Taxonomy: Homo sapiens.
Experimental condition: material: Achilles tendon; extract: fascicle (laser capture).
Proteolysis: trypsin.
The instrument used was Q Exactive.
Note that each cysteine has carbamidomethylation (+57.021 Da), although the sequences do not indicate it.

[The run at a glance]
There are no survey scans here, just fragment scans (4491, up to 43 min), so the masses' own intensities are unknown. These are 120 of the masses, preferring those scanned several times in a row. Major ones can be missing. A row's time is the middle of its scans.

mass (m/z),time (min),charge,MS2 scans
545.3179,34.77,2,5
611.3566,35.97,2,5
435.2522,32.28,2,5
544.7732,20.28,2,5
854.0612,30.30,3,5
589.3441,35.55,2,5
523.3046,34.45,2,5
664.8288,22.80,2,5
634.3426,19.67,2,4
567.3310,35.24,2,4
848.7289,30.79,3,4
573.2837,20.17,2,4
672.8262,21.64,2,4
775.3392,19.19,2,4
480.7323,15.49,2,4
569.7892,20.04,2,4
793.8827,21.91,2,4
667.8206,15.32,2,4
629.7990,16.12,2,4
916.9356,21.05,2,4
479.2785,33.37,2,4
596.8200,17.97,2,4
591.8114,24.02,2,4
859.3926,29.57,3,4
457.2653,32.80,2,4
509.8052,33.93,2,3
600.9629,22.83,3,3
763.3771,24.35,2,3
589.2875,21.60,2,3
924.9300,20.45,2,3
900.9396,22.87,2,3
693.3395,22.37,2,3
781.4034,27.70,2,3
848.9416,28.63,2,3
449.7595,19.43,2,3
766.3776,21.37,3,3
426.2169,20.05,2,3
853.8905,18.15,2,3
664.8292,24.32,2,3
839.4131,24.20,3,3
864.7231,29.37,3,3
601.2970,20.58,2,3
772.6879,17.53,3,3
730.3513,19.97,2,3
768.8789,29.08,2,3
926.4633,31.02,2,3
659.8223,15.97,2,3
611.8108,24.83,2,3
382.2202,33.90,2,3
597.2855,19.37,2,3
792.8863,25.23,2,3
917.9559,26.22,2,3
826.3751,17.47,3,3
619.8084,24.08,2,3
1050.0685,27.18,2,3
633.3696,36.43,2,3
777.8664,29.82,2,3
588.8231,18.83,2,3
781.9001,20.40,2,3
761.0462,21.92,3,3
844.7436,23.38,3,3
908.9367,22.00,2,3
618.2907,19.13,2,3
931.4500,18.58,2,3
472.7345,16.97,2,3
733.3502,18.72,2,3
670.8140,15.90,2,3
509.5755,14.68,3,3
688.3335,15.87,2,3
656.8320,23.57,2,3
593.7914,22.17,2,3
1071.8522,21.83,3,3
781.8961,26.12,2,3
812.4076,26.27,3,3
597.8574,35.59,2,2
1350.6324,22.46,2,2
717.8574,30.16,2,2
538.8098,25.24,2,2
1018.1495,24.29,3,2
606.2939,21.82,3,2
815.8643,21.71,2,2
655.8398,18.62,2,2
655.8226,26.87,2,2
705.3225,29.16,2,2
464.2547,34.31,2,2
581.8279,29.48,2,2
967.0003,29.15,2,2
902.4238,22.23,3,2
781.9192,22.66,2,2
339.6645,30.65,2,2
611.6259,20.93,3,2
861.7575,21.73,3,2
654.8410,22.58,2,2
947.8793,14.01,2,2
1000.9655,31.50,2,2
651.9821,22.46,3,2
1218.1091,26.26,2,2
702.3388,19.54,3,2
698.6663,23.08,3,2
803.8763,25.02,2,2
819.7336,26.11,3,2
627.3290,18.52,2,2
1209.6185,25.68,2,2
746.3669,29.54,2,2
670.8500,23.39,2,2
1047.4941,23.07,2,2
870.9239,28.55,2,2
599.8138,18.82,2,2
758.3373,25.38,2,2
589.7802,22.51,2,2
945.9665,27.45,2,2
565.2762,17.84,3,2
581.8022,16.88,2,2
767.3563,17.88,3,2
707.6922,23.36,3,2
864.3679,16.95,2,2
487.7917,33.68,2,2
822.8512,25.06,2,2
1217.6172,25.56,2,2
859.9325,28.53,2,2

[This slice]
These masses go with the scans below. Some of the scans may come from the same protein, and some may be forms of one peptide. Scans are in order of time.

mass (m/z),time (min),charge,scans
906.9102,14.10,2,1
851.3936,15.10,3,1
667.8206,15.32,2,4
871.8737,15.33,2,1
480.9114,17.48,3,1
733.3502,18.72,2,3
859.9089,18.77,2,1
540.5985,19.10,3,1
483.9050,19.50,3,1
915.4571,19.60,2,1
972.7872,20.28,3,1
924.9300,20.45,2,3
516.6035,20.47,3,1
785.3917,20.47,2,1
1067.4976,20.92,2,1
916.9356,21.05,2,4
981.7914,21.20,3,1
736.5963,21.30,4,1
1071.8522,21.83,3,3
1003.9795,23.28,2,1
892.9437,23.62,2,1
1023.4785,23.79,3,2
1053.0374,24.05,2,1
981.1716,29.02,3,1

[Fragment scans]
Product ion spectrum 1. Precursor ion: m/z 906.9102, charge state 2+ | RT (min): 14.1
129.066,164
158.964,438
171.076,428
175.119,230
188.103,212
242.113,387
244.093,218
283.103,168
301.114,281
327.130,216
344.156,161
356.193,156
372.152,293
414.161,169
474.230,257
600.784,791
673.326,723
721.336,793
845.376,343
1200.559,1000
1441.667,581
Putative peptide: GDAGAP[Oxidation]GAP[Oxidation]GGKGDAGAP[Oxidation]GER
Posterior probability: 40%
From: Collagen alpha-1(III) chain (COL3A1, P02461), if the peptide is right
Fragment ions: 129.066 [int(AG)]; 171.076 [int(P[Oxidation]G)]; 175.119 [y1]; 242.113 [int(GAP[Oxidation])]; 244.093 [b3]; 283.103 [b4-H2O]; 301.114 [b4]; 344.156 [y3-NH3]; 356.193 [int(P[Oxidation]GGK)]; 372.152 [b5]; 474.230 [y4]; 600.784 [y13++]; 673.326 [y7]; 721.336 [y16++]; 845.376 [y9]; 1200.559 [y13]; 1441.667 [y16]

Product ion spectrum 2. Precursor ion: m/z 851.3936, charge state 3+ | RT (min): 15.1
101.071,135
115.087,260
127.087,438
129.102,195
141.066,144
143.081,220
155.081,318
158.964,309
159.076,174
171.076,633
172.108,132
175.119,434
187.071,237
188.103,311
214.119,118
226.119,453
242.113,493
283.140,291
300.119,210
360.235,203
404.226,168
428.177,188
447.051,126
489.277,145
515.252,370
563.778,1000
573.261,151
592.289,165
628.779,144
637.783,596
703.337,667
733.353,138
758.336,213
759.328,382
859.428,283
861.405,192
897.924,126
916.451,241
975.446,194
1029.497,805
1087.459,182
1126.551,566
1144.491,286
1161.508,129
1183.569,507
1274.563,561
Putative peptide: GESGNKGEP[Oxidation]GSAGPQGPP[Oxidation]GPSGEEGKR
Posterior probability: 70%
From: Collagen alpha-2(I) chain (COL1A2, P08123), if the peptide is right
Fragment ions: 101.071 [imm. Q]; 127.087 [int(GP-CO)]; 143.081 [int(P[Oxidation]G-CO)]; 155.081 [int(GP)]; 159.076 [a2]; 171.076 [int(P[Oxidation]G)]; 172.108 [y3-NH3++]; 175.119 [y1]; 187.071 [b2]; 226.119 [int(PQ)]; 242.113 [int(GPS)]; 283.140 [int(GPQ)]; 300.119 [int(GEP[Oxidation])]; 360.235 [y3]; 428.177 [b9-NH3++]; 489.277 [y4]; 515.252 [y10++]; 563.778 [y11++]; 573.261 [b6]; 592.289 [y12++]; 733.353 [y15++]; 759.328 [b8]; 859.428 [y8]; 916.451 [y9]; 1029.497 [y10]; 1087.459 [b12]; 1126.551 [y11]; 1144.491 [b13]; 1183.569 [y12]

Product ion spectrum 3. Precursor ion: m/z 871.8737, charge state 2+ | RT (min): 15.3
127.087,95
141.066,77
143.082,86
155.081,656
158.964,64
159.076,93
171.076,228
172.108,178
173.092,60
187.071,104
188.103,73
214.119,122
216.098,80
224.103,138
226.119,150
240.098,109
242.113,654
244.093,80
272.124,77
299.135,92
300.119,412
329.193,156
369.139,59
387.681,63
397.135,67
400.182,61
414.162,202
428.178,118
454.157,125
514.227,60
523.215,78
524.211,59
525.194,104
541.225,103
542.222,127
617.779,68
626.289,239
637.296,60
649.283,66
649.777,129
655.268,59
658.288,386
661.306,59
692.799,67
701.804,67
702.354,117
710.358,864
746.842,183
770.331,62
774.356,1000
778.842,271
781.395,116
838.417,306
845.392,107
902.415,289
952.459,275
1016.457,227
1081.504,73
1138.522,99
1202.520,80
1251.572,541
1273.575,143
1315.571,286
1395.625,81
Putative peptide: GEPGSP[Oxidation]GENGAP[Oxidation]GQM[Oxidation]GPR
Posterior probability: 90%
From: Collagen alpha-1(I) chain (COL1A1, P02452)
Fragment ions: 159.076 [a2]; 187.071 [b2]; 224.103 [int(PGS-H2O)]; 242.113 [int(PGS)]; 299.135 [int(P[Oxidation]GQ)]; 300.119 [int(P[Oxidation]GE)]; 329.193 [y3]; 400.182 [a5]; 414.162 [int(P[Oxidation]GEN)]; 428.178 [b5]; 523.215 [b6-H2O]; 541.225 [b6]; 542.222 [int(P[Oxidation]GENGA)]; 626.289 [y13-CH4SO++]; 649.283 [y13-H2O++]; 649.777 [y13-NH3++]; 658.288 [y13++]; 661.306 [y6]; 692.799 [y14-H2O++]; 701.804 [y14++]; 710.358 [y7-CH4SO]; 746.842 [y16-CH4SO++]; 770.331 [y16-NH3++]; 774.356 [y7]; 778.842 [y16++]; 781.395 [y8-CH4SO]; 838.417 [y9-CH4SO]; 845.392 [y8]; 902.415 [y9]; 952.459 [y10-CH4SO]; 1016.457 [y10]; 1081.504 [y11-CH4SO]; 1138.522 [y12-CH4SO]; 1202.520 [y12]; 1251.572 [y13-CH4SO]; 1315.571 [y13]; 1395.625 [y15-CH4SO]

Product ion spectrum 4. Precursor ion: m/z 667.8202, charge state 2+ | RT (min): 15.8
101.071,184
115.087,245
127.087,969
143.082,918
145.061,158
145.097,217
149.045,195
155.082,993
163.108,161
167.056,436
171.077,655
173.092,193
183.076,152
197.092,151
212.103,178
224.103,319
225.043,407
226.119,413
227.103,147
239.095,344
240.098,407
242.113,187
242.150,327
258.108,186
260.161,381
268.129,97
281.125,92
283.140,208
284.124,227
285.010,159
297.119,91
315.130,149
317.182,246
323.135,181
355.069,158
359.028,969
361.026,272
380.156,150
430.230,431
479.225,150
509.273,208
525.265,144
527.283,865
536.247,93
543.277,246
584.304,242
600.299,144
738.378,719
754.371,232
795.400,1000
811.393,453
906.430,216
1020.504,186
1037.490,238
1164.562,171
Putative peptide: GP[Oxidation]SGPQGPGGPP[Oxidation]GP[Oxidation]K
Posterior probability: 75%
From: Collagen alpha-1(I) chain (COL1A1, P02452), if the peptide is right
Fragment ions: 101.071 [imm. Q]; 143.082 [a2]; 171.077 [b2]; 212.103 [int(GPG)]; 224.103 [int(SGP-H2O)]; 240.098 [b3-H2O]; 242.113 [int(SGP)]; 242.150 [y2-H2O]; 258.108 [b3]; 260.161 [y2]; 268.129 [int(GPP[Oxidation])]; 283.140 [int(GPQ)]; 284.124 [int(P[Oxidation]GP[Oxidation])]; 297.119 [b4-H2O]; 315.130 [b4]; 317.182 [y3]; 430.230 [y4]; 479.225 [int(PGGPP[Oxidation]G)]; 527.283 [y5]; 584.304 [y6]; 738.378 [y8]; 795.400 [y9]; 906.430 [y10-NH3]; 1020.504 [y11]; 1164.562 [y13]

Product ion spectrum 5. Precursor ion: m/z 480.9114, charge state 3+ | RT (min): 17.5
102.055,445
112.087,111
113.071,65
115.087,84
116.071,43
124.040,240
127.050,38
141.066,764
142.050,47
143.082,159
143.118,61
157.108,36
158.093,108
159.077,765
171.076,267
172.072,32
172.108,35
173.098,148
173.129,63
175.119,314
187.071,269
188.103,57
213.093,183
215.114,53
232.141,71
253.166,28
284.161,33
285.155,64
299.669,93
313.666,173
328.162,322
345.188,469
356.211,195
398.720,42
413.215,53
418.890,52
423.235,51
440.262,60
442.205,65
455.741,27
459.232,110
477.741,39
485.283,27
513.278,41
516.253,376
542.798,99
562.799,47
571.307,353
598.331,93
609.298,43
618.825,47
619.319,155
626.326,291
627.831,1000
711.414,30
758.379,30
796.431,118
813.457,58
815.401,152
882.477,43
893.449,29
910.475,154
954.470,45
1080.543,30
Putative peptide: GEP[Oxidation]GLRGEIGNP[Oxidation]GR
Posterior probability: 85%
From: Collagen alpha-2(I) chain (COL1A2, P08123)
Fragment ions: 102.055 [imm. E]; 112.087 [imm. R-NH3]; 143.082 [int(P[Oxidation]G-CO)]; 157.108 [y1-H2O]; 158.093 [y1-NH3]; 159.077 [a2]; 171.076 [int(P[Oxidation]G)]; 172.072 [int(GN)]; 173.098 [y3++]; 175.119 [y1]; 187.071 [b2]; 215.114 [y2-NH3]; 232.141 [y2]; 284.161 [int(P[Oxidation]GL)]; 285.155 [int(IGN)]; 313.666 [b6++]; 328.162 [y3-NH3]; 345.188 [y3]; 418.890 [y12+++]; 440.262 [int(P[Oxidation]GLR)]; 442.205 [y4-NH3]; 459.232 [y4]; 477.741 [y9-NH3++]; 516.253 [y5]; 542.798 [y10++]; 562.799 [y11-NH3++]; 571.307 [y11++]; 598.331 [a6]; 609.298 [b6-NH3]; 618.825 [y12-H2O++]; 619.319 [y12-NH3++]; 626.326 [b6]; 627.831 [y12++]; 758.379 [y7]; 815.401 [y8]; 954.470 [y9-NH3]

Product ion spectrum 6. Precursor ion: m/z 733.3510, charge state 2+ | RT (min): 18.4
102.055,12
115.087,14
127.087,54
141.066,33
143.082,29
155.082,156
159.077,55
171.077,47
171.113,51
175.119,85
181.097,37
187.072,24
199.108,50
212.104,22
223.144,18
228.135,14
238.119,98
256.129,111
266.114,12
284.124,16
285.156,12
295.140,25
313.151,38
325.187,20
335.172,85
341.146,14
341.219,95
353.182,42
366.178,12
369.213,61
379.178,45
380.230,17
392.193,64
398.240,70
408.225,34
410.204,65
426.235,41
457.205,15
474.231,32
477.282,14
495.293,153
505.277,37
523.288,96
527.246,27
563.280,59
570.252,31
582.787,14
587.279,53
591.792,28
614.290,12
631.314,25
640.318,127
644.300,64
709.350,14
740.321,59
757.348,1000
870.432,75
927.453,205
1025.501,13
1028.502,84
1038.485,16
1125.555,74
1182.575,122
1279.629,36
Putative peptide: GEPGPTGLP[Oxidation]GP[Oxidation]P[Oxidation]GER
Posterior probability: 35%
Competing matches: GEPGPTGIP[Oxidation]GP[Oxidation]P[Oxidation]GER - 35%
Mass alone cannot separate the I and L versions.
From: Collagen alpha-1(I) chain (COL1A1, P02452), if the peptide is right
Fragment ions under the best match: 102.055 [imm. E]; 127.087 [int(PG-CO)]; 143.082 [int(P[Oxidation]G-CO)]; 155.082 [int(PG)]; 159.077 [a2]; 171.077 [int(P[Oxidation]G)]; 171.113 [int(GL)]; 175.119 [y1]; 181.097 [int(PT-H2O)]; 187.072 [b2]; 199.108 [int(PT)]; 256.129 [a3]; 266.114 [b3-H2O]; 284.124 [b3]; 313.151 [a4]; 341.146 [b4]; 353.182 [int(PGPT)]; 369.213 [int(PTGL)]; 379.178 [y7++]; 410.204 [int(PGPTG)]; 457.205 [y4-NH3]; 474.231 [y4]; 523.288 [int(PGPTGL)]; 563.280 [y11++]; 570.252 [y5-NH3]; 582.787 [y12-H2O++]; 587.279 [y5]; 591.792 [y12++]; 631.314 [y13-H2O++]; 640.318 [y13++]; 644.300 [y6]; 709.350 [b8]; 740.321 [y7-NH3]; 757.348 [y7]; 870.432 [y8]; 927.453 [y9]; 1028.502 [y10]; 1125.555 [y11]; 1182.575 [y12]; 1279.629 [y13]

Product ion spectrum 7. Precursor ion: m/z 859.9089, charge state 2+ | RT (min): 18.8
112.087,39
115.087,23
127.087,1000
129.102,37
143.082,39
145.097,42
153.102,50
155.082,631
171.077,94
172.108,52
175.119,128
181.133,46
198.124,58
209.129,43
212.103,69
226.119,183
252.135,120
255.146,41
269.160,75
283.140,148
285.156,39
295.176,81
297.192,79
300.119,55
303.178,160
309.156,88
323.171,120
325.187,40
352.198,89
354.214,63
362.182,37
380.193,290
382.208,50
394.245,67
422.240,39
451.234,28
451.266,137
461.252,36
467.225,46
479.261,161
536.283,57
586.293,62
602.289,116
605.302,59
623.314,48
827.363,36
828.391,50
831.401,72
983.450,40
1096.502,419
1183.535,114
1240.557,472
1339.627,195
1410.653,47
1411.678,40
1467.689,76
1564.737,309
Putative peptide: GPPGPP[Oxidation]GSSGPP[Oxidation]GP[Oxidation]AGATGR
Posterior probability: 15%
Competing matches: GPPGPP[Oxidation]GSSGP[Oxidation]P[Oxidation]GPAGATGR - 10%; GPPGP[Oxidation]P[Oxidation]GSSGPP[Oxidation]GPAGATGR - 5%
These differ only in where the modification sits.
From: Collagen alpha-4(IV) chain (COL4A4, P53420), if the peptide is right
Fragment ions under the best match: 112.087 [imm. R-NH3]; 127.087 [a2]; 143.082 [int(P[Oxidation]G-CO)]; 155.082 [b2]; 171.077 [int(P[Oxidation]G)]; 175.119 [y1]; 252.135 [b3]; 309.156 [b4]; 461.252 [y5]; 831.401 [y19++]; 1183.535 [y14-NH3]; 1240.557 [b15-H2O]; 1410.653 [y16]; 1467.689 [y17]; 1564.737 [y18]

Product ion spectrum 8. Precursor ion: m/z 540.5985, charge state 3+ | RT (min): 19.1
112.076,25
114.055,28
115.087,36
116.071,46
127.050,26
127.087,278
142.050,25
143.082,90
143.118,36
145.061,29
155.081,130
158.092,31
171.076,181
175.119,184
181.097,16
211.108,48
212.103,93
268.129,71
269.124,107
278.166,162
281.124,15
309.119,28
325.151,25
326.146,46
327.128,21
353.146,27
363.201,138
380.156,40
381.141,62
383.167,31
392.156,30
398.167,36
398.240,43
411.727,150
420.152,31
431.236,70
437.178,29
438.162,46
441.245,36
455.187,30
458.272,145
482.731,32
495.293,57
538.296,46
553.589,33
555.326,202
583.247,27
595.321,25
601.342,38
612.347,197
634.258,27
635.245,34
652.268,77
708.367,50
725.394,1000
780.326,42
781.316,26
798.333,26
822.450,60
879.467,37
Putative peptide: GPNGEAGSAGPP[Oxidation]GPP[Oxidation]GLR
Posterior probability: 75%
From: Collagen alpha-2(I) chain (COL1A2, P08123), if the peptide is right
Fragment ions: 127.050 [int(GS-H2O)]; 127.087 [a2]; 143.082 [int(P[Oxidation]G-CO)]; 145.061 [int(GS)]; 155.081 [b2]; 158.092 [y1-NH3]; 171.076 [int(P[Oxidation]G)]; 175.119 [y1]; 211.108 [int(PP[Oxidation])]; 212.103 [int(PN)]; 268.129 [int(GPP[Oxidation])]; 269.124 [b3]; 278.166 [y5++]; 309.119 [b4-NH3]; 325.151 [int(GPP[Oxidation]G)]; 326.146 [b4]; 363.201 [y7++]; 398.167 [int(PNGE)]; 411.727 [y8++]; 437.178 [b5-H2O]; 438.162 [b5-NH3]; 441.245 [y4-NH3]; 455.187 [b5]; 458.272 [y4]; 538.296 [y5-NH3]; 555.326 [y5]; 583.247 [b7]; 595.321 [y6-NH3]; 612.347 [y6]; 652.268 [b8-H2O]; 708.367 [y7-NH3]; 725.394 [y7]; 780.326 [b10-H2O]; 781.316 [b10-NH3]; 798.333 [b10]; 822.450 [y8]; 879.467 [y9]

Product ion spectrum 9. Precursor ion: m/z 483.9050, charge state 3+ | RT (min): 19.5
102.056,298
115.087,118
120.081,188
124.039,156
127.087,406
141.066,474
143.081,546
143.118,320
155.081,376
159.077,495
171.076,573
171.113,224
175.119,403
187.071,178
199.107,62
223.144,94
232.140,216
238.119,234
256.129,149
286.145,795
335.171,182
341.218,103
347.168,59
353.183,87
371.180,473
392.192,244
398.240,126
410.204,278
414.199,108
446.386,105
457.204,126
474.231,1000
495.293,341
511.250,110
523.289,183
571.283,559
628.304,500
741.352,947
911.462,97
Putative peptide: GEPGPTGLP[Oxidation]GPP[Oxidation]GER
Posterior probability: 35%
Competing matches: GEPGPTGIP[Oxidation]GPP[Oxidation]GER - 35%
Mass alone cannot separate the I and L versions.
From: Collagen alpha-1(I) chain (COL1A1, P02452), if the peptide is right
Fragment ions under the best match: 102.056 [imm. E]; 127.087 [int(PG-CO)]; 143.081 [int(P[Oxidation]G-CO)]; 143.118 [int(GL-CO)]; 155.081 [int(PG)]; 159.077 [a2]; 171.076 [int(P[Oxidation]G)]; 171.113 [int(GL)]; 175.119 [y1]; 187.071 [b2]; 199.107 [int(PT)]; 256.129 [a3]; 286.145 [y5++]; 353.183 [int(PGPT)]; 371.180 [y7++]; 410.204 [int(PGPTG)]; 457.204 [y4-NH3]; 474.231 [y4]; 523.289 [int(PGPTGL)]; 571.283 [y5]; 628.304 [y6]; 741.352 [y7]; 911.462 [y9]

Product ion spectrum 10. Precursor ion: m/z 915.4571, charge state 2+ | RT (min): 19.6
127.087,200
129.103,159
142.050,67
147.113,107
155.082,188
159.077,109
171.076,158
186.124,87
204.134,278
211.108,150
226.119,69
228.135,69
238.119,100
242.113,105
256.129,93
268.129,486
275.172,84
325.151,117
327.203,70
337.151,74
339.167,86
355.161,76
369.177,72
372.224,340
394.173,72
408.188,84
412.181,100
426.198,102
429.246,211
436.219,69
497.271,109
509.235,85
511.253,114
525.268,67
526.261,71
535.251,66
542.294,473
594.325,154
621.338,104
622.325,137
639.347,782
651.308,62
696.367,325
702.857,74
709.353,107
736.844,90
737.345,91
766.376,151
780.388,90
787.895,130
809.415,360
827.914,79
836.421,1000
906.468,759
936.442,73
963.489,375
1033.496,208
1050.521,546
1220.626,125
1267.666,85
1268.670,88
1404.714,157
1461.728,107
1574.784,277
Putative peptide: TGPP[Oxidation]GPSGISGPP[Oxidation]GPP[Oxidation]GPAGK
Posterior probability: 90%
From: Collagen alpha-2(I) chain (COL1A2, P08123)
Fragment ions: 127.087 [int(GP-CO)]; 129.103 [y1-H2O]; 147.113 [y1]; 155.082 [int(GP)]; 159.077 [b2]; 171.076 [int(P[Oxidation]G)]; 186.124 [y2-H2O]; 204.134 [y2]; 211.108 [int(PP[Oxidation])]; 226.119 [int(GPA)]; 228.135 [a3]; 238.119 [b3-H2O]; 242.113 [int(GPS)]; 256.129 [b3]; 268.129 [int(GPP[Oxidation])]; 275.172 [y3]; 325.151 [int(GPP[Oxidation]G)]; 339.167 [int(P[Oxidation]GPA)]; 355.161 [int(P[Oxidation]GPS)]; 369.177 [b4]; 372.224 [y4]; 408.188 [b5-H2O]; 412.181 [int(P[Oxidation]GPSG)]; 426.198 [b5]; 429.246 [y5]; 436.219 [int(PP[Oxidation]GPA)]; 509.235 [int(PP[Oxidation]GPSG)]; 525.268 [y6-NH3]; 535.251 [int(PP[Oxidation]GPP[Oxidation]G)]; 542.294 [y6]; 622.325 [y7-NH3]; 639.347 [y7]; 696.367 [y8]; 702.857 [y16++]; 780.388 [b9]; 787.895 [y18++]; 809.415 [y9]; 827.914 [y19-NH3++]; 836.421 [y19++]; 906.468 [y10]; 963.489 [y11]; 1033.496 [y12-NH3]; 1050.521 [y12]; 1220.626 [y14]; 1404.714 [y16]; 1461.728 [y17]; 1574.784 [y18]

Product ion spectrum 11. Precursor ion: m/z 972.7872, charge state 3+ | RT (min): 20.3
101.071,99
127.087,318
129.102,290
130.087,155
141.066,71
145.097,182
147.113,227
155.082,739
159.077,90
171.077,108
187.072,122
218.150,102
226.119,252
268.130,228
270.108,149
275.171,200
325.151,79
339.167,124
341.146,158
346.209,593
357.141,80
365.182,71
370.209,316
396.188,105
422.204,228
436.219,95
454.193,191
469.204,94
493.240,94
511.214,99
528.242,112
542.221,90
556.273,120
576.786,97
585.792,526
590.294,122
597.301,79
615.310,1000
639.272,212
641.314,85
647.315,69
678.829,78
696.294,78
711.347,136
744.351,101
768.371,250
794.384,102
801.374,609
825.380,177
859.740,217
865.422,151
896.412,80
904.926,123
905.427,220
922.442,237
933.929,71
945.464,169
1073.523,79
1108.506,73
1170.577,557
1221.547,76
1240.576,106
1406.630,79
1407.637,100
Putative peptide: unidentified

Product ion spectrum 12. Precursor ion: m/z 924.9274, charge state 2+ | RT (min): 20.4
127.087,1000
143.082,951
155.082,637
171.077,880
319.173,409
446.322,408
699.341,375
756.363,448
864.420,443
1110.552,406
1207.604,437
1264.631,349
Putative peptide: GP[Oxidation]P[Oxidation]GPM[Oxidation]GPP[Oxidation]GLAGPPGESGR
Posterior probability: 10%
Competing matches: GP[Oxidation]P[Oxidation]GPM[Oxidation]GPP[Oxidation]GIAGPPGESGR - 10%; GPP[Oxidation]GP[Oxidation]M[Oxidation]GPP[Oxidation]GLAGPPGESGR - 10%; GP[Oxidation]P[Oxidation]GP[Oxidation]MGPP[Oxidation]GLAGPPGESGR - 5%
From: Collagen alpha-1(I) chain (COL1A1, P02452), if the peptide is right
Fragment ions under the best match: 127.087 [int(GP-CO)]; 143.082 [a2]; 155.082 [int(GP)]; 171.077 [b2]; 319.173 [y3]; 699.341 [y7]; 756.363 [y8]; 1110.552 [y12]; 1207.604 [y13]; 1264.631 [y14]

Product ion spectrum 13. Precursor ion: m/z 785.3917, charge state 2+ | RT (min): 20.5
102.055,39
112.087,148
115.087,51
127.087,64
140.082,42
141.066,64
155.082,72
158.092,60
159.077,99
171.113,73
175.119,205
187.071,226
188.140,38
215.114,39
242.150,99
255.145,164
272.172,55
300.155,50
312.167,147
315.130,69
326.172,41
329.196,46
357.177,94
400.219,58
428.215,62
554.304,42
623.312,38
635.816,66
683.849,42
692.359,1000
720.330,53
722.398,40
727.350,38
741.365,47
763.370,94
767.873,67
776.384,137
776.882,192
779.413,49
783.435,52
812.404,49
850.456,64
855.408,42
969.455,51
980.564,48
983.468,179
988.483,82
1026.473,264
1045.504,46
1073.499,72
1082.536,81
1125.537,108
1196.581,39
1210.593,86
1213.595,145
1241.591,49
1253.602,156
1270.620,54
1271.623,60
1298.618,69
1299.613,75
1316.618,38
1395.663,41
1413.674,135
Putative peptide: unassigned

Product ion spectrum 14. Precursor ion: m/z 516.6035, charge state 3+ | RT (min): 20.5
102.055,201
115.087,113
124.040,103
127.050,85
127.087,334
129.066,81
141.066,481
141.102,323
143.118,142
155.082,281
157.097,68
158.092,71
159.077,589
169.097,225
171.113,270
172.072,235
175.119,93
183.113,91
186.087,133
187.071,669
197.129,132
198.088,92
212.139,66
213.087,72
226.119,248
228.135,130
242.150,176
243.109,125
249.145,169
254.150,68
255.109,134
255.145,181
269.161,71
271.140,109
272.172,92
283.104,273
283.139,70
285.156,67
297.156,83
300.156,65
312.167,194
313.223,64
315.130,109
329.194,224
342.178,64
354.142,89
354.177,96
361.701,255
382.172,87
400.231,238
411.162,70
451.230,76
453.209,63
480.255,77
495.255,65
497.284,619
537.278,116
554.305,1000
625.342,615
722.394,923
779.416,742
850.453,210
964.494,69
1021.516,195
Putative peptide: GEIGAVGNAGPAGPAGPR
Posterior probability: 99%
From: Collagen alpha-2(I) chain (COL1A2, P08123)
Fragment ions: 102.055 [imm. E]; 127.087 [int(GP-CO)]; 129.066 [int(GA)]; 141.102 [int(PA-CO)]; 143.118 [int(IG-CO)]; 155.082 [int(GP)]; 157.097 [int(VG)]; 158.092 [y1-NH3]; 159.077 [a2]; 169.097 [int(PA)]; 171.113 [int(IG)]; 172.072 [int(GN)]; 175.119 [y1]; 186.087 [int(NA)]; 187.071 [b2]; 226.119 [int(AGP)]; 228.135 [int(GAV)]; 242.150 [int(IGA)]; 243.109 [int(GNA)]; 249.145 [y5++]; 255.145 [y2-NH3]; 271.140 [int(VGN)]; 272.172 [y2]; 283.139 [int(GPAG)]; 285.156 [int(GAVG)]; 297.156 [int(AGPA)]; 300.156 [b3]; 312.167 [y3-NH3]; 329.194 [y3]; 342.178 [int(AVGN)]; 361.701 [y8++]; 400.231 [y4]; 451.230 [int(PAGPAG)]; 480.255 [y5-NH3]; 497.284 [y5]; 537.278 [y6-NH3]; 554.305 [y6]; 625.342 [y7]; 722.394 [y8]; 779.416 [y9]; 850.453 [y10]; 964.494 [y11]; 1021.516 [y12]

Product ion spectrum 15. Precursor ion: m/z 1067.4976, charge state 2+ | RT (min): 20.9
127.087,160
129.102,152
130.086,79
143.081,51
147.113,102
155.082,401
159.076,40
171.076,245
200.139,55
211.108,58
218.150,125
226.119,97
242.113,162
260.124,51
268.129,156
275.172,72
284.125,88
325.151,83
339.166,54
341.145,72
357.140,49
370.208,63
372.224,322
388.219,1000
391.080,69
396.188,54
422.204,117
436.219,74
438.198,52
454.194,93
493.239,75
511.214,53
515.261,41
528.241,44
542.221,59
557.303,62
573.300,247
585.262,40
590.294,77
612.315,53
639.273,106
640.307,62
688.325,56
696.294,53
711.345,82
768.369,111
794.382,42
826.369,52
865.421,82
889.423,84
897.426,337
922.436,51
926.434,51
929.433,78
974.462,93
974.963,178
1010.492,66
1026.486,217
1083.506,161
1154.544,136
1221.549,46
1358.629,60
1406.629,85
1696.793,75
Putative peptide: GEPGPP[Oxidation]GPAGFAGPP[Oxidation]GADGQP[Oxidation]GAK
Posterior probability: 65%
From: Collagen alpha-1(I) chain (COL1A1, P02452), if the peptide is right
Fragment ions: 127.087 [int(PG-CO)]; 129.102 [y1-H2O]; 130.086 [y1-NH3]; 143.081 [int(P[Oxidation]G-CO)]; 147.113 [y1]; 155.082 [int(PG)]; 159.076 [a2]; 171.076 [int(P[Oxidation]G)]; 200.139 [y2-H2O]; 211.108 [int(PP[Oxidation])]; 218.150 [y2]; 226.119 [int(GPA)]; 242.113 [int(QP[Oxidation])]; 268.129 [int(GPP[Oxidation])]; 275.172 [y3]; 284.125 [b3]; 325.151 [int(GPP[Oxidation]G)]; 339.166 [int(P[Oxidation]GPA)]; 341.145 [b4]; 357.140 [int(P[Oxidation]GAD)]; 370.208 [y4-H2O]; 388.219 [y4]; 396.188 [int(P[Oxidation]GPAG)]; 422.204 [int(PGPP[Oxidation]G)]; 436.219 [int(PP[Oxidation]GPA)]; 438.198 [b5]; 454.194 [int(PP[Oxidation]GAD)]; 493.239 [int(PP[Oxidation]GPAG)]; 511.214 [int(PP[Oxidation]GADG)]; 542.221 [int(P[Oxidation]GADGQ)]; 573.300 [y6]; 688.325 [y7]; 897.426 [y20++]; 929.433 [y10]; 974.462 [y22++]; 974.963 [y22++ isotope]; 1026.486 [y11]; 1083.506 [y12]; 1154.544 [y13]; 1358.629 [y15]; 1696.793 [y19]

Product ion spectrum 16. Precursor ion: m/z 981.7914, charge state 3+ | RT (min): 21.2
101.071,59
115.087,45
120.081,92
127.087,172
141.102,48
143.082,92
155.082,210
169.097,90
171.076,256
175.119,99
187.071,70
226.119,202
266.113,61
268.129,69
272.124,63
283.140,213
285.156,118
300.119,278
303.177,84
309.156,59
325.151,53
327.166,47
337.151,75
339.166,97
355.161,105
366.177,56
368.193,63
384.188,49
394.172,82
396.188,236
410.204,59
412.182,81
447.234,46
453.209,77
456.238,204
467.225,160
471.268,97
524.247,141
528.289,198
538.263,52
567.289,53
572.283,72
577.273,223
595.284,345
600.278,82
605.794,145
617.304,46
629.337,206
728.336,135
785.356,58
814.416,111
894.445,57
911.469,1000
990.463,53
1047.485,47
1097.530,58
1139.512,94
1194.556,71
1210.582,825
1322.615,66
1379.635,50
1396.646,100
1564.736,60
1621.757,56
Putative peptide: GPP[Oxidation]GAAGAP[Oxidation]GPQGFQGPAGEP[Oxidation]GEPGQTGPAGAR
Posterior probability: 65%
From: Collagen alpha-2(I) chain (COL1A2, P08123), if the peptide is right
Fragment ions: 101.071 [imm. Q]; 115.087 [int(AA-CO)]; 120.081 [imm. F]; 127.087 [a2]; 141.102 [int(PA-CO)]; 143.082 [int(AA)]; 155.082 [b2]; 169.097 [int(PA)]; 171.076 [int(P[Oxidation]G)]; 175.119 [y1]; 187.071 [int(GE)]; 226.119 [int(PQ)]; 268.129 [b3]; 283.140 [int(GPQ)]; 300.119 [int(GEP[Oxidation])]; 303.177 [y3]; 325.151 [b4]; 327.166 [int(TGPA)]; 339.166 [int(PP[Oxidation]GA)]; 355.161 [int(PAGE)]; 368.193 [a5]; 384.188 [int(PGQT)]; 396.188 [b5]; 410.204 [int(PP[Oxidation]GAA)]; 412.182 [int(EPGQ)]; 447.234 [y10-H2O++]; 453.209 [int(P[Oxidation]GPQG)]; 456.238 [y10++]; 467.225 [b6]; 471.268 [y5]; 524.247 [b7]; 528.289 [y6]; 538.263 [int(PGQTGP)]; 567.289 [a8]; 577.273 [b8-H2O]; 595.284 [b8]; 600.278 [int(P[Oxidation]GPQGF)]; 605.794 [y13++]; 629.337 [y7]; 814.416 [y9]; 894.445 [y10-NH3]; 911.469 [y10]; 990.463 [b12]; 1047.485 [b13]; 1097.530 [y12]; 1194.556 [b14]; 1210.582 [y13]; 1322.615 [b15]; 1379.635 [b16]; 1396.646 [y15]; 1564.736 [y17]; 1621.757 [y18]

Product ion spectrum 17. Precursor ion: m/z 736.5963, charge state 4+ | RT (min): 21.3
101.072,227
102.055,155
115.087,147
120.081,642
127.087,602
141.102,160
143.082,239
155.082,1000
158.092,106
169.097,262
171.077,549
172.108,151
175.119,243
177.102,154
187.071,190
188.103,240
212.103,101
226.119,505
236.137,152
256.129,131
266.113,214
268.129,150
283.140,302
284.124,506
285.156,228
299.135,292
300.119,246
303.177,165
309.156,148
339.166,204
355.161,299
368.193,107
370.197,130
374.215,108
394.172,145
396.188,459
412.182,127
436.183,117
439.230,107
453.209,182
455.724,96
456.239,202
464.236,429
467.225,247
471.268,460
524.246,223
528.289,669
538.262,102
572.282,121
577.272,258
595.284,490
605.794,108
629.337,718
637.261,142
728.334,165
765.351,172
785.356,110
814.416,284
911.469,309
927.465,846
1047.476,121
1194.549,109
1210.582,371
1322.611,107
Putative peptide: GPP[Oxidation]GAAGAP[Oxidation]GPQGFQGPAGEPGEP[Oxidation]GQTGPAGAR
Posterior probability: 60%
Competing matches: GPP[Oxidation]GAAGAP[Oxidation]GPQGFQGPAGEP[Oxidation]GEPGQTGPAGAR - 5%
These differ only in where the modification sits.
From: Collagen alpha-2(I) chain (COL1A2, P08123), if the peptide is right
Fragment ions under the best match: 101.072 [imm. Q]; 102.055 [imm. E]; 115.087 [int(AA-CO)]; 120.081 [imm. F]; 127.087 [a2]; 141.102 [int(PA-CO)]; 143.082 [int(AA)]; 155.082 [b2]; 158.092 [y1-NH3]; 169.097 [int(PA)]; 171.077 [int(P[Oxidation]G)]; 175.119 [y1]; 187.071 [int(GE)]; 226.119 [int(PQ)]; 236.137 [y5++]; 256.129 [int(TGP)]; 266.113 [int(GEP-H2O)]; 268.129 [b3]; 283.140 [int(GPQ)]; 284.124 [int(GEP)]; 299.135 [int(P[Oxidation]GQ)]; 300.119 [int(GEP[Oxidation])]; 303.177 [y3]; 339.166 [int(PP[Oxidation]GA)]; 355.161 [int(PAGE)]; 368.193 [a5]; 370.197 [y8-H2O++]; 374.215 [y4]; 396.188 [b5]; 439.230 [a6]; 453.209 [int(P[Oxidation]GPQG)]; 455.724 [y10-NH3++]; 464.236 [y10++]; 467.225 [b6]; 471.268 [y5]; 524.246 [b7]; 528.289 [y6]; 577.272 [b8-H2O]; 595.284 [b8]; 605.794 [y13++]; 629.337 [y7]; 765.351 [b10]; 814.416 [y9]; 927.465 [y10]; 1047.476 [b13]; 1194.549 [b14]; 1210.582 [y13]; 1322.611 [b15]

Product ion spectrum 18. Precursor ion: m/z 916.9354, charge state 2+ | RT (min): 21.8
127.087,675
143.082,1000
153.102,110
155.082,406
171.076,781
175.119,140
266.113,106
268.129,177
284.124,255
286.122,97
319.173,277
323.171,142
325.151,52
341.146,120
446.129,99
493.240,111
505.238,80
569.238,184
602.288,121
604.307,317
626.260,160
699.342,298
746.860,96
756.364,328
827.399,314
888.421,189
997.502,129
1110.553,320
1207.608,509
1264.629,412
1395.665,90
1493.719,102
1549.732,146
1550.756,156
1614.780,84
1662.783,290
Putative peptide: GP[Oxidation]P[Oxidation]GPMGPP[Oxidation]GLAGPPGESGR
Posterior probability: 45%
Competing matches: GP[Oxidation]P[Oxidation]GPMGPP[Oxidation]GIAGPPGESGR - 45%
Mass alone cannot separate the I and L versions.
From: Collagen alpha-1(I) chain (COL1A1, P02452)
Fragment ions under the best match: 127.087 [int(GP-CO)]; 143.082 [a2]; 155.082 [int(GP)]; 171.076 [b2]; 175.119 [y1]; 266.113 [b3-H2O]; 268.129 [int(P[Oxidation]GP)]; 284.124 [b3]; 286.122 [int(GPM)]; 319.173 [y3]; 323.171 [int(AGPP)]; 325.151 [int(GPP[Oxidation]G)]; 341.146 [b4]; 505.238 [y5]; 569.238 [b6]; 602.288 [y6]; 604.307 [y13++]; 626.260 [b7]; 699.342 [y7]; 746.860 [y16++]; 756.364 [y8]; 827.399 [y9]; 888.421 [y19++]; 997.502 [y11]; 1110.553 [y12]; 1207.608 [y13]; 1264.629 [y14]; 1395.665 [y15]; 1549.732 [y17]; 1662.783 [y18]

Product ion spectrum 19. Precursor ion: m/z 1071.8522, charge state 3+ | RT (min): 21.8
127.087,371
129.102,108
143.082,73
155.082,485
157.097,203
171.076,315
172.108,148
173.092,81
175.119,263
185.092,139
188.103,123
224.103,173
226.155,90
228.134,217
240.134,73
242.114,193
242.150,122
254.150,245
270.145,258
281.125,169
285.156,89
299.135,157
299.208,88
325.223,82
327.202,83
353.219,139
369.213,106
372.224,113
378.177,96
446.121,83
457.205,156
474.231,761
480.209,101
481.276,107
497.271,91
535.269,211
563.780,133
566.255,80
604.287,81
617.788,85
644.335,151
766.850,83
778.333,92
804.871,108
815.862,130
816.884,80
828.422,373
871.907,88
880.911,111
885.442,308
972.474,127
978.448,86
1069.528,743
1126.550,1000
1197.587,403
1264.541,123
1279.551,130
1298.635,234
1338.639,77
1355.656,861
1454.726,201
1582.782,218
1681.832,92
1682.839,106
Putative peptide: GPSGPP[Oxidation]GPDGNKGEP[Oxidation]GVVGAVGTAGPSGPSGLP[Oxidation]GER
Posterior probability: 40%
Competing matches: GPSGPP[Oxidation]GP[Oxidation]DGNKGEPGVVGAVGTAGPSGPSGLP[Oxidation]GER - 30%
These differ only in where the modification sits.
From: Collagen alpha-2(I) chain (COL1A2, P08123), if the peptide is right
Fragment ions under the best match: 127.087 [a2]; 129.102 [int(GV-CO)]; 143.082 [int(P[Oxidation]G-CO)]; 155.082 [b2]; 157.097 [int(GV)]; 171.076 [int(P[Oxidation]G)]; 173.092 [int(TA)]; 175.119 [y1]; 185.092 [int(PS)]; 224.103 [b3-H2O]; 228.134 [int(VGA)]; 242.114 [b3]; 270.145 [int(P[Oxidation]GV)]; 281.125 [b4-H2O]; 285.156 [y5-H2O++]; 299.135 [b4]; 327.202 [int(VVGA)]; 369.213 [int(P[Oxidation]GVV)]; 378.177 [b5-H2O]; 457.205 [y4-NH3]; 474.231 [y4]; 480.209 [int(PP[Oxidation]GPD)]; 497.271 [int(P[Oxidation]GVVGA)]; 535.269 [y11++]; 563.780 [y12++]; 566.255 [b7]; 644.335 [y6]; 766.850 [b17++]; 778.333 [b9]; 828.422 [y8]; 871.907 [b20-NH3++]; 885.442 [y9]; 972.474 [y10]; 1069.528 [y11]; 1126.550 [y12]; 1197.587 [y13]; 1298.635 [y14]; 1338.639 [y15-NH3]; 1355.656 [y15]; 1454.726 [y16]; 1582.782 [y18]

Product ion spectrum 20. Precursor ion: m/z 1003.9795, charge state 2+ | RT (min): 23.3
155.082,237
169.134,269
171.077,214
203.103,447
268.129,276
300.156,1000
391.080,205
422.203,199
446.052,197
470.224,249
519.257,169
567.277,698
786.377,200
Putative peptide: unknown

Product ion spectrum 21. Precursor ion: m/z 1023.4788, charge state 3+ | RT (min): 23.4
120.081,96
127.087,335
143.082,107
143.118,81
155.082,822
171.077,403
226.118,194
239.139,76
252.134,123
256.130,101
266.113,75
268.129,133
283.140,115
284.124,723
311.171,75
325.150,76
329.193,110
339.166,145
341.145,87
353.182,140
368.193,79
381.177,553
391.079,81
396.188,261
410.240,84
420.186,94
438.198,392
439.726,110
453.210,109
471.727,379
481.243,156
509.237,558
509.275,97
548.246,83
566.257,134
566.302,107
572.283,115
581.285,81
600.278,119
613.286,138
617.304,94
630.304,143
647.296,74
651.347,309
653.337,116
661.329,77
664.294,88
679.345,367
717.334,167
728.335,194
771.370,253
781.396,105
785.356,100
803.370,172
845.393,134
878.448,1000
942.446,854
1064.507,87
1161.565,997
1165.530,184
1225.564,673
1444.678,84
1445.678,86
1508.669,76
Putative peptide: GLP[Oxidation]GPP[Oxidation]GAP[Oxidation]GPQGFQGPPGEPGEPGASGPM[Oxidation]GPR
Posterior probability: 20%
Competing matches: GLP[Oxidation]GPP[Oxidation]GAP[Oxidation]GPQGFQGPPGEPGEPGASGP[Oxidation]MGPR - 10%
These differ only in where the modification sits.
From: Collagen alpha-1(I) chain (COL1A1, P02452), if the peptide is right
Fragment ions under the best match: 120.081 [imm. F]; 143.118 [a2]; 226.118 [int(PGA)]; 252.134 [int(GPP)]; 266.113 [int(PGE-H2O)]; 268.129 [int(P[Oxidation]GP)]; 283.140 [int(GPQ)]; 284.124 [int(PGE)]; 325.150 [int(GPP[Oxidation]G)]; 329.193 [y3]; 339.166 [int(PP[Oxidation]GA)]; 341.145 [int(GEPG)]; 381.177 [int(P[Oxidation]GPP[Oxidation])]; 396.188 [int(P[Oxidation]GPQ)]; 438.198 [int(P[Oxidation]GPP[Oxidation]G)]; 439.726 [y10-CH4SO++]; 453.210 [int(P[Oxidation]GPQG)]; 471.727 [y10++]; 509.237 [int(P[Oxidation]GPP[Oxidation]GA)]; 566.302 [y6-CH4SO]; 581.285 [y13-CH4SO++]; 600.278 [int(P[Oxidation]GPQGF)]; 613.286 [y13++]; 630.304 [y6]; 651.347 [a8]; 653.337 [y7-CH4SO]; 661.329 [b8-H2O]; 679.345 [b8]; 717.334 [y7]; 771.370 [y17-CH4SO++]; 781.396 [y9-CH4SO]; 803.370 [y17++]; 845.393 [y9]; 878.448 [y10-CH4SO]; 942.446 [y10]; 1064.507 [y12-CH4SO]; 1161.565 [y13-CH4SO]; 1225.564 [y13]; 1444.678 [y16-CH4SO]; 1445.678 [b16-H2O]; 1508.669 [y16]

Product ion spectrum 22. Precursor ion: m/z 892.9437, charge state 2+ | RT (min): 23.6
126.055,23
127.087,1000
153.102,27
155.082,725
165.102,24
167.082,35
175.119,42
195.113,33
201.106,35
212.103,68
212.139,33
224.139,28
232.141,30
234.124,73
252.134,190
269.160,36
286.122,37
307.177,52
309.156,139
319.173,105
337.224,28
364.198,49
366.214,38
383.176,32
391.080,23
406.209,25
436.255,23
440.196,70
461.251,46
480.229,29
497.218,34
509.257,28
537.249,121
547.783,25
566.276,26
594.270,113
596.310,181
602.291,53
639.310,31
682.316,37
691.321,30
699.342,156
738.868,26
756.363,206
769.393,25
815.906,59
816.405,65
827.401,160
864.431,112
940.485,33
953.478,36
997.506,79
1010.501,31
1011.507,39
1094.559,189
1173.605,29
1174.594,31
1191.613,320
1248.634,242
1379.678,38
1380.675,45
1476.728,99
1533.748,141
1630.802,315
Putative peptide: GPPGPMGPPGLAGPPGESGR
Posterior probability: 50%
Competing matches: GPPGPMGPPGIAGPPGESGR - 50%
Mass alone cannot separate the I and L versions.
From: Collagen alpha-1(I) chain (COL1A1, P02452)
Fragment ions under the best match: 127.087 [a2]; 155.082 [b2]; 175.119 [y1]; 195.113 [int(PP)]; 224.139 [a3]; 232.141 [y2]; 234.124 [b3-H2O]; 252.134 [b3]; 286.122 [int(GPM)]; 309.156 [b4]; 319.173 [y3]; 383.176 [int(PGPM)]; 406.209 [b5]; 436.255 [int(PPGLA)]; 440.196 [int(PGPMG)]; 480.229 [int(PPGPM)]; 509.257 [a6]; 537.249 [b6]; 547.783 [y12++]; 566.276 [a7]; 594.270 [b7]; 596.310 [y13++]; 602.291 [y6]; 682.316 [y7-NH3]; 691.321 [b8]; 699.342 [y7]; 738.868 [y16++]; 756.363 [y8]; 815.906 [y18++]; 816.405 [y18++ isotope]; 827.401 [y9]; 864.431 [y19++]; 940.485 [y10]; 997.506 [y11]; 1011.507 [b12-H2O]; 1094.559 [y12]; 1173.605 [y13-H2O]; 1174.594 [y13-NH3]; 1191.613 [y13]; 1248.634 [y14]; 1379.678 [y15]; 1380.675 [y15 isotope]; 1476.728 [y16]; 1533.748 [y17]; 1630.802 [y18]

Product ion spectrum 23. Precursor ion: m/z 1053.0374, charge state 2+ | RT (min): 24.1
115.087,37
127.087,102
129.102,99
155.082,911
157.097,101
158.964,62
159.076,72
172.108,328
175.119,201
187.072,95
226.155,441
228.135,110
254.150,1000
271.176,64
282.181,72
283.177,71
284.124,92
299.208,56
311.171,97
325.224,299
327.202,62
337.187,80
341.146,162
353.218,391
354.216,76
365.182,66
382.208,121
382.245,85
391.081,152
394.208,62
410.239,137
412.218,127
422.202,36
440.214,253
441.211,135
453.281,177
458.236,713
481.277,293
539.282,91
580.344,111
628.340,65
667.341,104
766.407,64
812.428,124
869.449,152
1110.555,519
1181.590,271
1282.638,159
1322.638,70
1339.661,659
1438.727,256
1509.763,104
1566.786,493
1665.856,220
Putative peptide: GEPGVVGAVGTAGPSGPSGLPGER
Posterior probability: 99%
From: Collagen alpha-2(I) chain (COL1A2, P08123)
Fragment ions: 127.087 [int(PG-CO)]; 129.102 [int(GV-CO)]; 155.082 [int(PG)]; 157.097 [int(GV)]; 159.076 [a2]; 175.119 [y1]; 187.072 [b2]; 228.135 [int(VGA)]; 254.150 [int(PGV)]; 284.124 [b3]; 327.202 [int(VVGA)]; 341.146 [b4]; 353.218 [int(PGVV)]; 410.239 [int(PGVVG)]; 412.218 [a5]; 422.202 [b5-H2O]; 440.214 [b5]; 441.211 [y4-NH3]; 458.236 [y4]; 481.277 [int(PGVVGA)]; 539.282 [b6]; 628.340 [y6]; 667.341 [b8]; 766.407 [b9]; 812.428 [y8]; 869.449 [y9]; 1110.555 [y12]; 1181.590 [y13]; 1282.638 [y14]; 1322.638 [y15-NH3]; 1339.661 [y15]; 1438.727 [y16]; 1509.763 [y17]; 1566.786 [y18]; 1665.856 [y19]

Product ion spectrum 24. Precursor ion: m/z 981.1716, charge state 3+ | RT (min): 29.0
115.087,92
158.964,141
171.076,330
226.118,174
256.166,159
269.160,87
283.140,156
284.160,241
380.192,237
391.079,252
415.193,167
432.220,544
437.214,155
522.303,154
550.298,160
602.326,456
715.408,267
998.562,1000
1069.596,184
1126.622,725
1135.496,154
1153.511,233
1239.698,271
Putative peptide: GPSGEAGTAGPP[Oxidation]GTPGPQGLLGAP[Oxidation]GILGLP[Oxidation]GSR
Posterior probability: 30%
Competing matches: GP[Oxidation]SGEAGTAGPPGTPGPQGLLGAP[Oxidation]GILGLP[Oxidation]GSR - 5%
These differ only in where the modification sits.
From: Collagen alpha-2(I) chain (COL1A2, P08123), if the peptide is right
Fragment ions under the best match: 171.076 [int(P[Oxidation]G)]; 226.118 [int(PQ)]; 283.140 [int(GPQ)]; 284.160 [int(P[Oxidation]GI)]; 380.192 [int(PGPQ)]; 415.193 [y4-NH3]; 432.220 [y4]; 437.214 [int(PGPQG)]; 550.298 [int(PGPQGL)]; 602.326 [y6]; 715.408 [y7]; 998.562 [y10]; 1069.596 [y11]; 1126.622 [y12]; 1135.496 [b14-H2O]; 1153.511 [b14]; 1239.698 [y13]

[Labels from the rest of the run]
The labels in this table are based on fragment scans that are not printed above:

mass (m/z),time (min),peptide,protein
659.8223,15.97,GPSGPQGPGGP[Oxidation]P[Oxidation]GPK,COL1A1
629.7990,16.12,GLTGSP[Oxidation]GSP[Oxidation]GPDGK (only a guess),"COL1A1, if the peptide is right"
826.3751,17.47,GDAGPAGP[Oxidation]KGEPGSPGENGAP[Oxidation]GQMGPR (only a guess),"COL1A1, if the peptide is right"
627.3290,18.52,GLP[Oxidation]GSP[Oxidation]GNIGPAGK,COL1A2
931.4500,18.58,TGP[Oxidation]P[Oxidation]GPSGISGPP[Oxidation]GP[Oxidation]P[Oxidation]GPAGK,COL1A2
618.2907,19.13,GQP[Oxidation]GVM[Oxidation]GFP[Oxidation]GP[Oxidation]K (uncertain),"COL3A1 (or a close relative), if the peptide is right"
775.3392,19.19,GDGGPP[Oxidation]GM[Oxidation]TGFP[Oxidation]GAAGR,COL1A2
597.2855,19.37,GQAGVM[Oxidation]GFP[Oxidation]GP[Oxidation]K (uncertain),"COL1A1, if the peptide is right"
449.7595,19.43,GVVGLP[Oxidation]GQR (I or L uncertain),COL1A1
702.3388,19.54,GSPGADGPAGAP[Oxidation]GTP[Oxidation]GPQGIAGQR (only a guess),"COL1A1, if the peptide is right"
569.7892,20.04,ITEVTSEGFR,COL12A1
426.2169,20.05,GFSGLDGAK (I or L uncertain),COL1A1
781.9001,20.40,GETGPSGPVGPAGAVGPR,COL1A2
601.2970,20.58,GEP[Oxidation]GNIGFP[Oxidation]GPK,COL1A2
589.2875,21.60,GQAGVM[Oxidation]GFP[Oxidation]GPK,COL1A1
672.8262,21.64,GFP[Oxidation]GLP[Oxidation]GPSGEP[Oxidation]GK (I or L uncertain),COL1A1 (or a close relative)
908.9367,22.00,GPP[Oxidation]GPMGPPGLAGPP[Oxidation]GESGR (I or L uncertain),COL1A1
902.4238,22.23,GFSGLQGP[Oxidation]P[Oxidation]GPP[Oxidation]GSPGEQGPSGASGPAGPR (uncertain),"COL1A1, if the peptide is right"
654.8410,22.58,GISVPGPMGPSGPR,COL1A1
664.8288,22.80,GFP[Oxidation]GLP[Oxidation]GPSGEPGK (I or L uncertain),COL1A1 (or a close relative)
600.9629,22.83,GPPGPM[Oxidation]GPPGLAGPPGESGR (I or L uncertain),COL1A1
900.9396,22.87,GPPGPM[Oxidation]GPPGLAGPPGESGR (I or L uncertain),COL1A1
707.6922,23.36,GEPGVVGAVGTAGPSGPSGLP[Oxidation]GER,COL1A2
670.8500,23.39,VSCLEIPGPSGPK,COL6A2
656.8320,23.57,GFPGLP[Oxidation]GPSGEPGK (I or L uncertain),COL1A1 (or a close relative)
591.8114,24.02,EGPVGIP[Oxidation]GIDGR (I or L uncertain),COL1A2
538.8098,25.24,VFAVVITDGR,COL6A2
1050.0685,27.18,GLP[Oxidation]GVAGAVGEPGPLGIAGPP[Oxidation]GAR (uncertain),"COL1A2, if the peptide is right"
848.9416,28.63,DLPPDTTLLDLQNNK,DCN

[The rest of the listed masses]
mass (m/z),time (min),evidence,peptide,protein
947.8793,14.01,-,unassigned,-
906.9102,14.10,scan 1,GDAGAP[Oxidation]GAP[Oxidation]GGKGDAGAP[Oxidation]GER (only a guess),"COL3A1, if the peptide is right"
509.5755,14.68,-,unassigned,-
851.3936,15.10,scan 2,GESGNKGEP[Oxidation]GSAGPQGPP[Oxidation]GPSGEEGKR (uncertain),"COL1A2, if the peptide is right"
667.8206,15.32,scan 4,GP[Oxidation]SGPQGPGGPP[Oxidation]GP[Oxidation]K (uncertain),"COL1A1, if the peptide is right"
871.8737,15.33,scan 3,GEPGSP[Oxidation]GENGAP[Oxidation]GQM[Oxidation]GPR,COL1A1
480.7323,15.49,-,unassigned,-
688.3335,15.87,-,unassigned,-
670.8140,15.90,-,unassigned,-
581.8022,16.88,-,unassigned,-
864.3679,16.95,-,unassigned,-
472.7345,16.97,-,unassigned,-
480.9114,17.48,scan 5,GEP[Oxidation]GLRGEIGNP[Oxidation]GR,COL1A2
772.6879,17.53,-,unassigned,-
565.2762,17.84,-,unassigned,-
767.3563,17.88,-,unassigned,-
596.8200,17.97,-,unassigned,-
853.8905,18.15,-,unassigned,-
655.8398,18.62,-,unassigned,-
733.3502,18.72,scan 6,GEPGPTGLP[Oxidation]GP[Oxidation]P[Oxidation]GER (only a guess),"COL1A1, if the peptide is right"
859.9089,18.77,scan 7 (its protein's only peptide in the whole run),GPPGPP[Oxidation]GSSGPP[Oxidation]GP[Oxidation]AGATGR (only a guess),"COL4A4, if the peptide is right (rests on one peptide)"
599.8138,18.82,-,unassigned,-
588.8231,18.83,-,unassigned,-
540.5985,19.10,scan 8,GPNGEAGSAGPP[Oxidation]GPP[Oxidation]GLR (uncertain),"COL1A2, if the peptide is right"
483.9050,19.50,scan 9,GEPGPTGLP[Oxidation]GPP[Oxidation]GER (only a guess),"COL1A1, if the peptide is right"
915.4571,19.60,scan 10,TGPP[Oxidation]GPSGISGPP[Oxidation]GPP[Oxidation]GPAGK,COL1A2
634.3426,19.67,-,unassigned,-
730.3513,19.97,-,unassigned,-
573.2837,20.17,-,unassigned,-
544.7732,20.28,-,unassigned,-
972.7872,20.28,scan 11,unassigned,-
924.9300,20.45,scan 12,GP[Oxidation]P[Oxidation]GPM[Oxidation]GPP[Oxidation]GLAGPPGESGR (only a guess),"COL1A1, if the peptide is right"
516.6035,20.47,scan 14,GEIGAVGNAGPAGPAGPR,COL1A2
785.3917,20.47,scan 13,unassigned,-
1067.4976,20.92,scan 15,GEPGPP[Oxidation]GPAGFAGPP[Oxidation]GADGQP[Oxidation]GAK (uncertain),"COL1A1, if the peptide is right"
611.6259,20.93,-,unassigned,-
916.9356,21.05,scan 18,GP[Oxidation]P[Oxidation]GPMGPP[Oxidation]GLAGPPGESGR (I or L uncertain),COL1A1
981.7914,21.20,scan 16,GPP[Oxidation]GAAGAP[Oxidation]GPQGFQGPAGEP[Oxidation]GEPGQTGPAGAR (uncertain),"COL1A2, if the peptide is right"
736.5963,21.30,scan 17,GPP[Oxidation]GAAGAP[Oxidation]GPQGFQGPAGEPGEP[Oxidation]GQTGPAGAR (uncertain),"COL1A2, if the peptide is right"
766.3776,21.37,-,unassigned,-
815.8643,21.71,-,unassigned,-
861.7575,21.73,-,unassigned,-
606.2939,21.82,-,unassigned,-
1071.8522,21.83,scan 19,GPSGPP[Oxidation]GPDGNKGEP[Oxidation]GVVGAVGTAGPSGPSGLP[Oxidation]GER (only a guess),"COL1A2, if the peptide is right"
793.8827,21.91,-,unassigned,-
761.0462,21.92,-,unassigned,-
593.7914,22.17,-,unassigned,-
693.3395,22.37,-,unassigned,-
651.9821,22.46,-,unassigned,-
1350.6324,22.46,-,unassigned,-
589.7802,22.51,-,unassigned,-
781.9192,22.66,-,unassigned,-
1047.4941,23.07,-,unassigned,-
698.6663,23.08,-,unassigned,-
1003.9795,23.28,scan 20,unassigned,-
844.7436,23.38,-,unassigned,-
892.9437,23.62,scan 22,GPPGPMGPPGLAGPPGESGR (I or L uncertain),COL1A1
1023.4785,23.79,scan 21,GLP[Oxidation]GPP[Oxidation]GAP[Oxidation]GPQGFQGPPGEPGEPGASGPM[Oxidation]GPR (only a guess),"COL1A1, if the peptide is right"
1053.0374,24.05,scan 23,GEPGVVGAVGTAGPSGPSGLPGER,COL1A2
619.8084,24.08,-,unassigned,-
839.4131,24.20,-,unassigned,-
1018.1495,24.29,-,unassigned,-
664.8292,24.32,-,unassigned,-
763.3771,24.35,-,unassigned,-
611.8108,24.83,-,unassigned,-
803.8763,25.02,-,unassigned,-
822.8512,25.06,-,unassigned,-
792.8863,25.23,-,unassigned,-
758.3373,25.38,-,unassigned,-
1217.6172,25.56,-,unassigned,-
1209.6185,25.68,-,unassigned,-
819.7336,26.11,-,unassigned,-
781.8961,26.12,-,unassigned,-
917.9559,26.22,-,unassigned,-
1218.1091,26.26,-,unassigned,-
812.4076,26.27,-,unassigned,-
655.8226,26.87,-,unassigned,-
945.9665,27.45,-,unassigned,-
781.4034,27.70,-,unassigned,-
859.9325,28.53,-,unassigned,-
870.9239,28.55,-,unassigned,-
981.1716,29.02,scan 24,GPSGEAGTAGPP[Oxidation]GTPGPQGLLGAP[Oxidation]GILGLP[Oxidation]GSR (only a guess),"COL1A2, if the peptide is right"
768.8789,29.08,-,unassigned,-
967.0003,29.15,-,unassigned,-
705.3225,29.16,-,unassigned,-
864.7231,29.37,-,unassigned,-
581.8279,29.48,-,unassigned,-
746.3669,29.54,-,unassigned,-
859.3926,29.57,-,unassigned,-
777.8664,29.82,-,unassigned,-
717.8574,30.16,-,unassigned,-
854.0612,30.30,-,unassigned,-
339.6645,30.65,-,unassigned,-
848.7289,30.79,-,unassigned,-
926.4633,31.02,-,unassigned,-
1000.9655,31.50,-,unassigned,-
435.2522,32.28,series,"likely an ethoxylated polymer, one of a series with steps of C2H4O",-
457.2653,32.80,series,"likely an ethoxylated polymer, one of a series with steps of C2H4O",-
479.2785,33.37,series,"likely an ethoxylated polymer, one of a series with steps of C2H4O",-
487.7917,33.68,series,"likely an ethoxylated polymer, one of a series with steps of C2H4O",-
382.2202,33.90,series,"likely an ethoxylated polymer, one of a series with steps of C2H4O",-
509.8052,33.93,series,"likely an ethoxylated polymer, one of a series with steps of C2H4O",-
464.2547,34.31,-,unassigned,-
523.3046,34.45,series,"likely an ethoxylated polymer, one of a series with steps of C2H4O",-
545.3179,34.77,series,"likely an ethoxylated polymer, one of a series with steps of C2H4O",-
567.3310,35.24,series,"likely an ethoxylated polymer, one of a series with steps of C2H4O",-
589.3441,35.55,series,"likely an ethoxylated polymer, one of a series with steps of C2H4O",-
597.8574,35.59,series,"likely an ethoxylated polymer, one of a series with steps of C2H4O",-
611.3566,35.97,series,"likely an ethoxylated polymer, one of a series with steps of C2H4O",-
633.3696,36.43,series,"likely an ethoxylated polymer, one of a series with steps of C2H4O",-

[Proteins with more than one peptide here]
- Scans 3, 18 and 22: 2 peptides of Collagen alpha-1(I) chain (COL1A1, P02452). These scans cover residues 287-304 and 995-1014 of its 1464 residues. Scans 4, 6, 9, 12, 15 and 21 may belong here too.
- Scans 5, 10, 14 and 23: 4 peptides of Collagen alpha-2(I) chain (COL1A2, P08123). These scans cover residues 265-282, 622-645, 658-671 and 795-815 of its 1366 residues. Scans 2, 8, 16, 17, 19 and 24 may belong here too.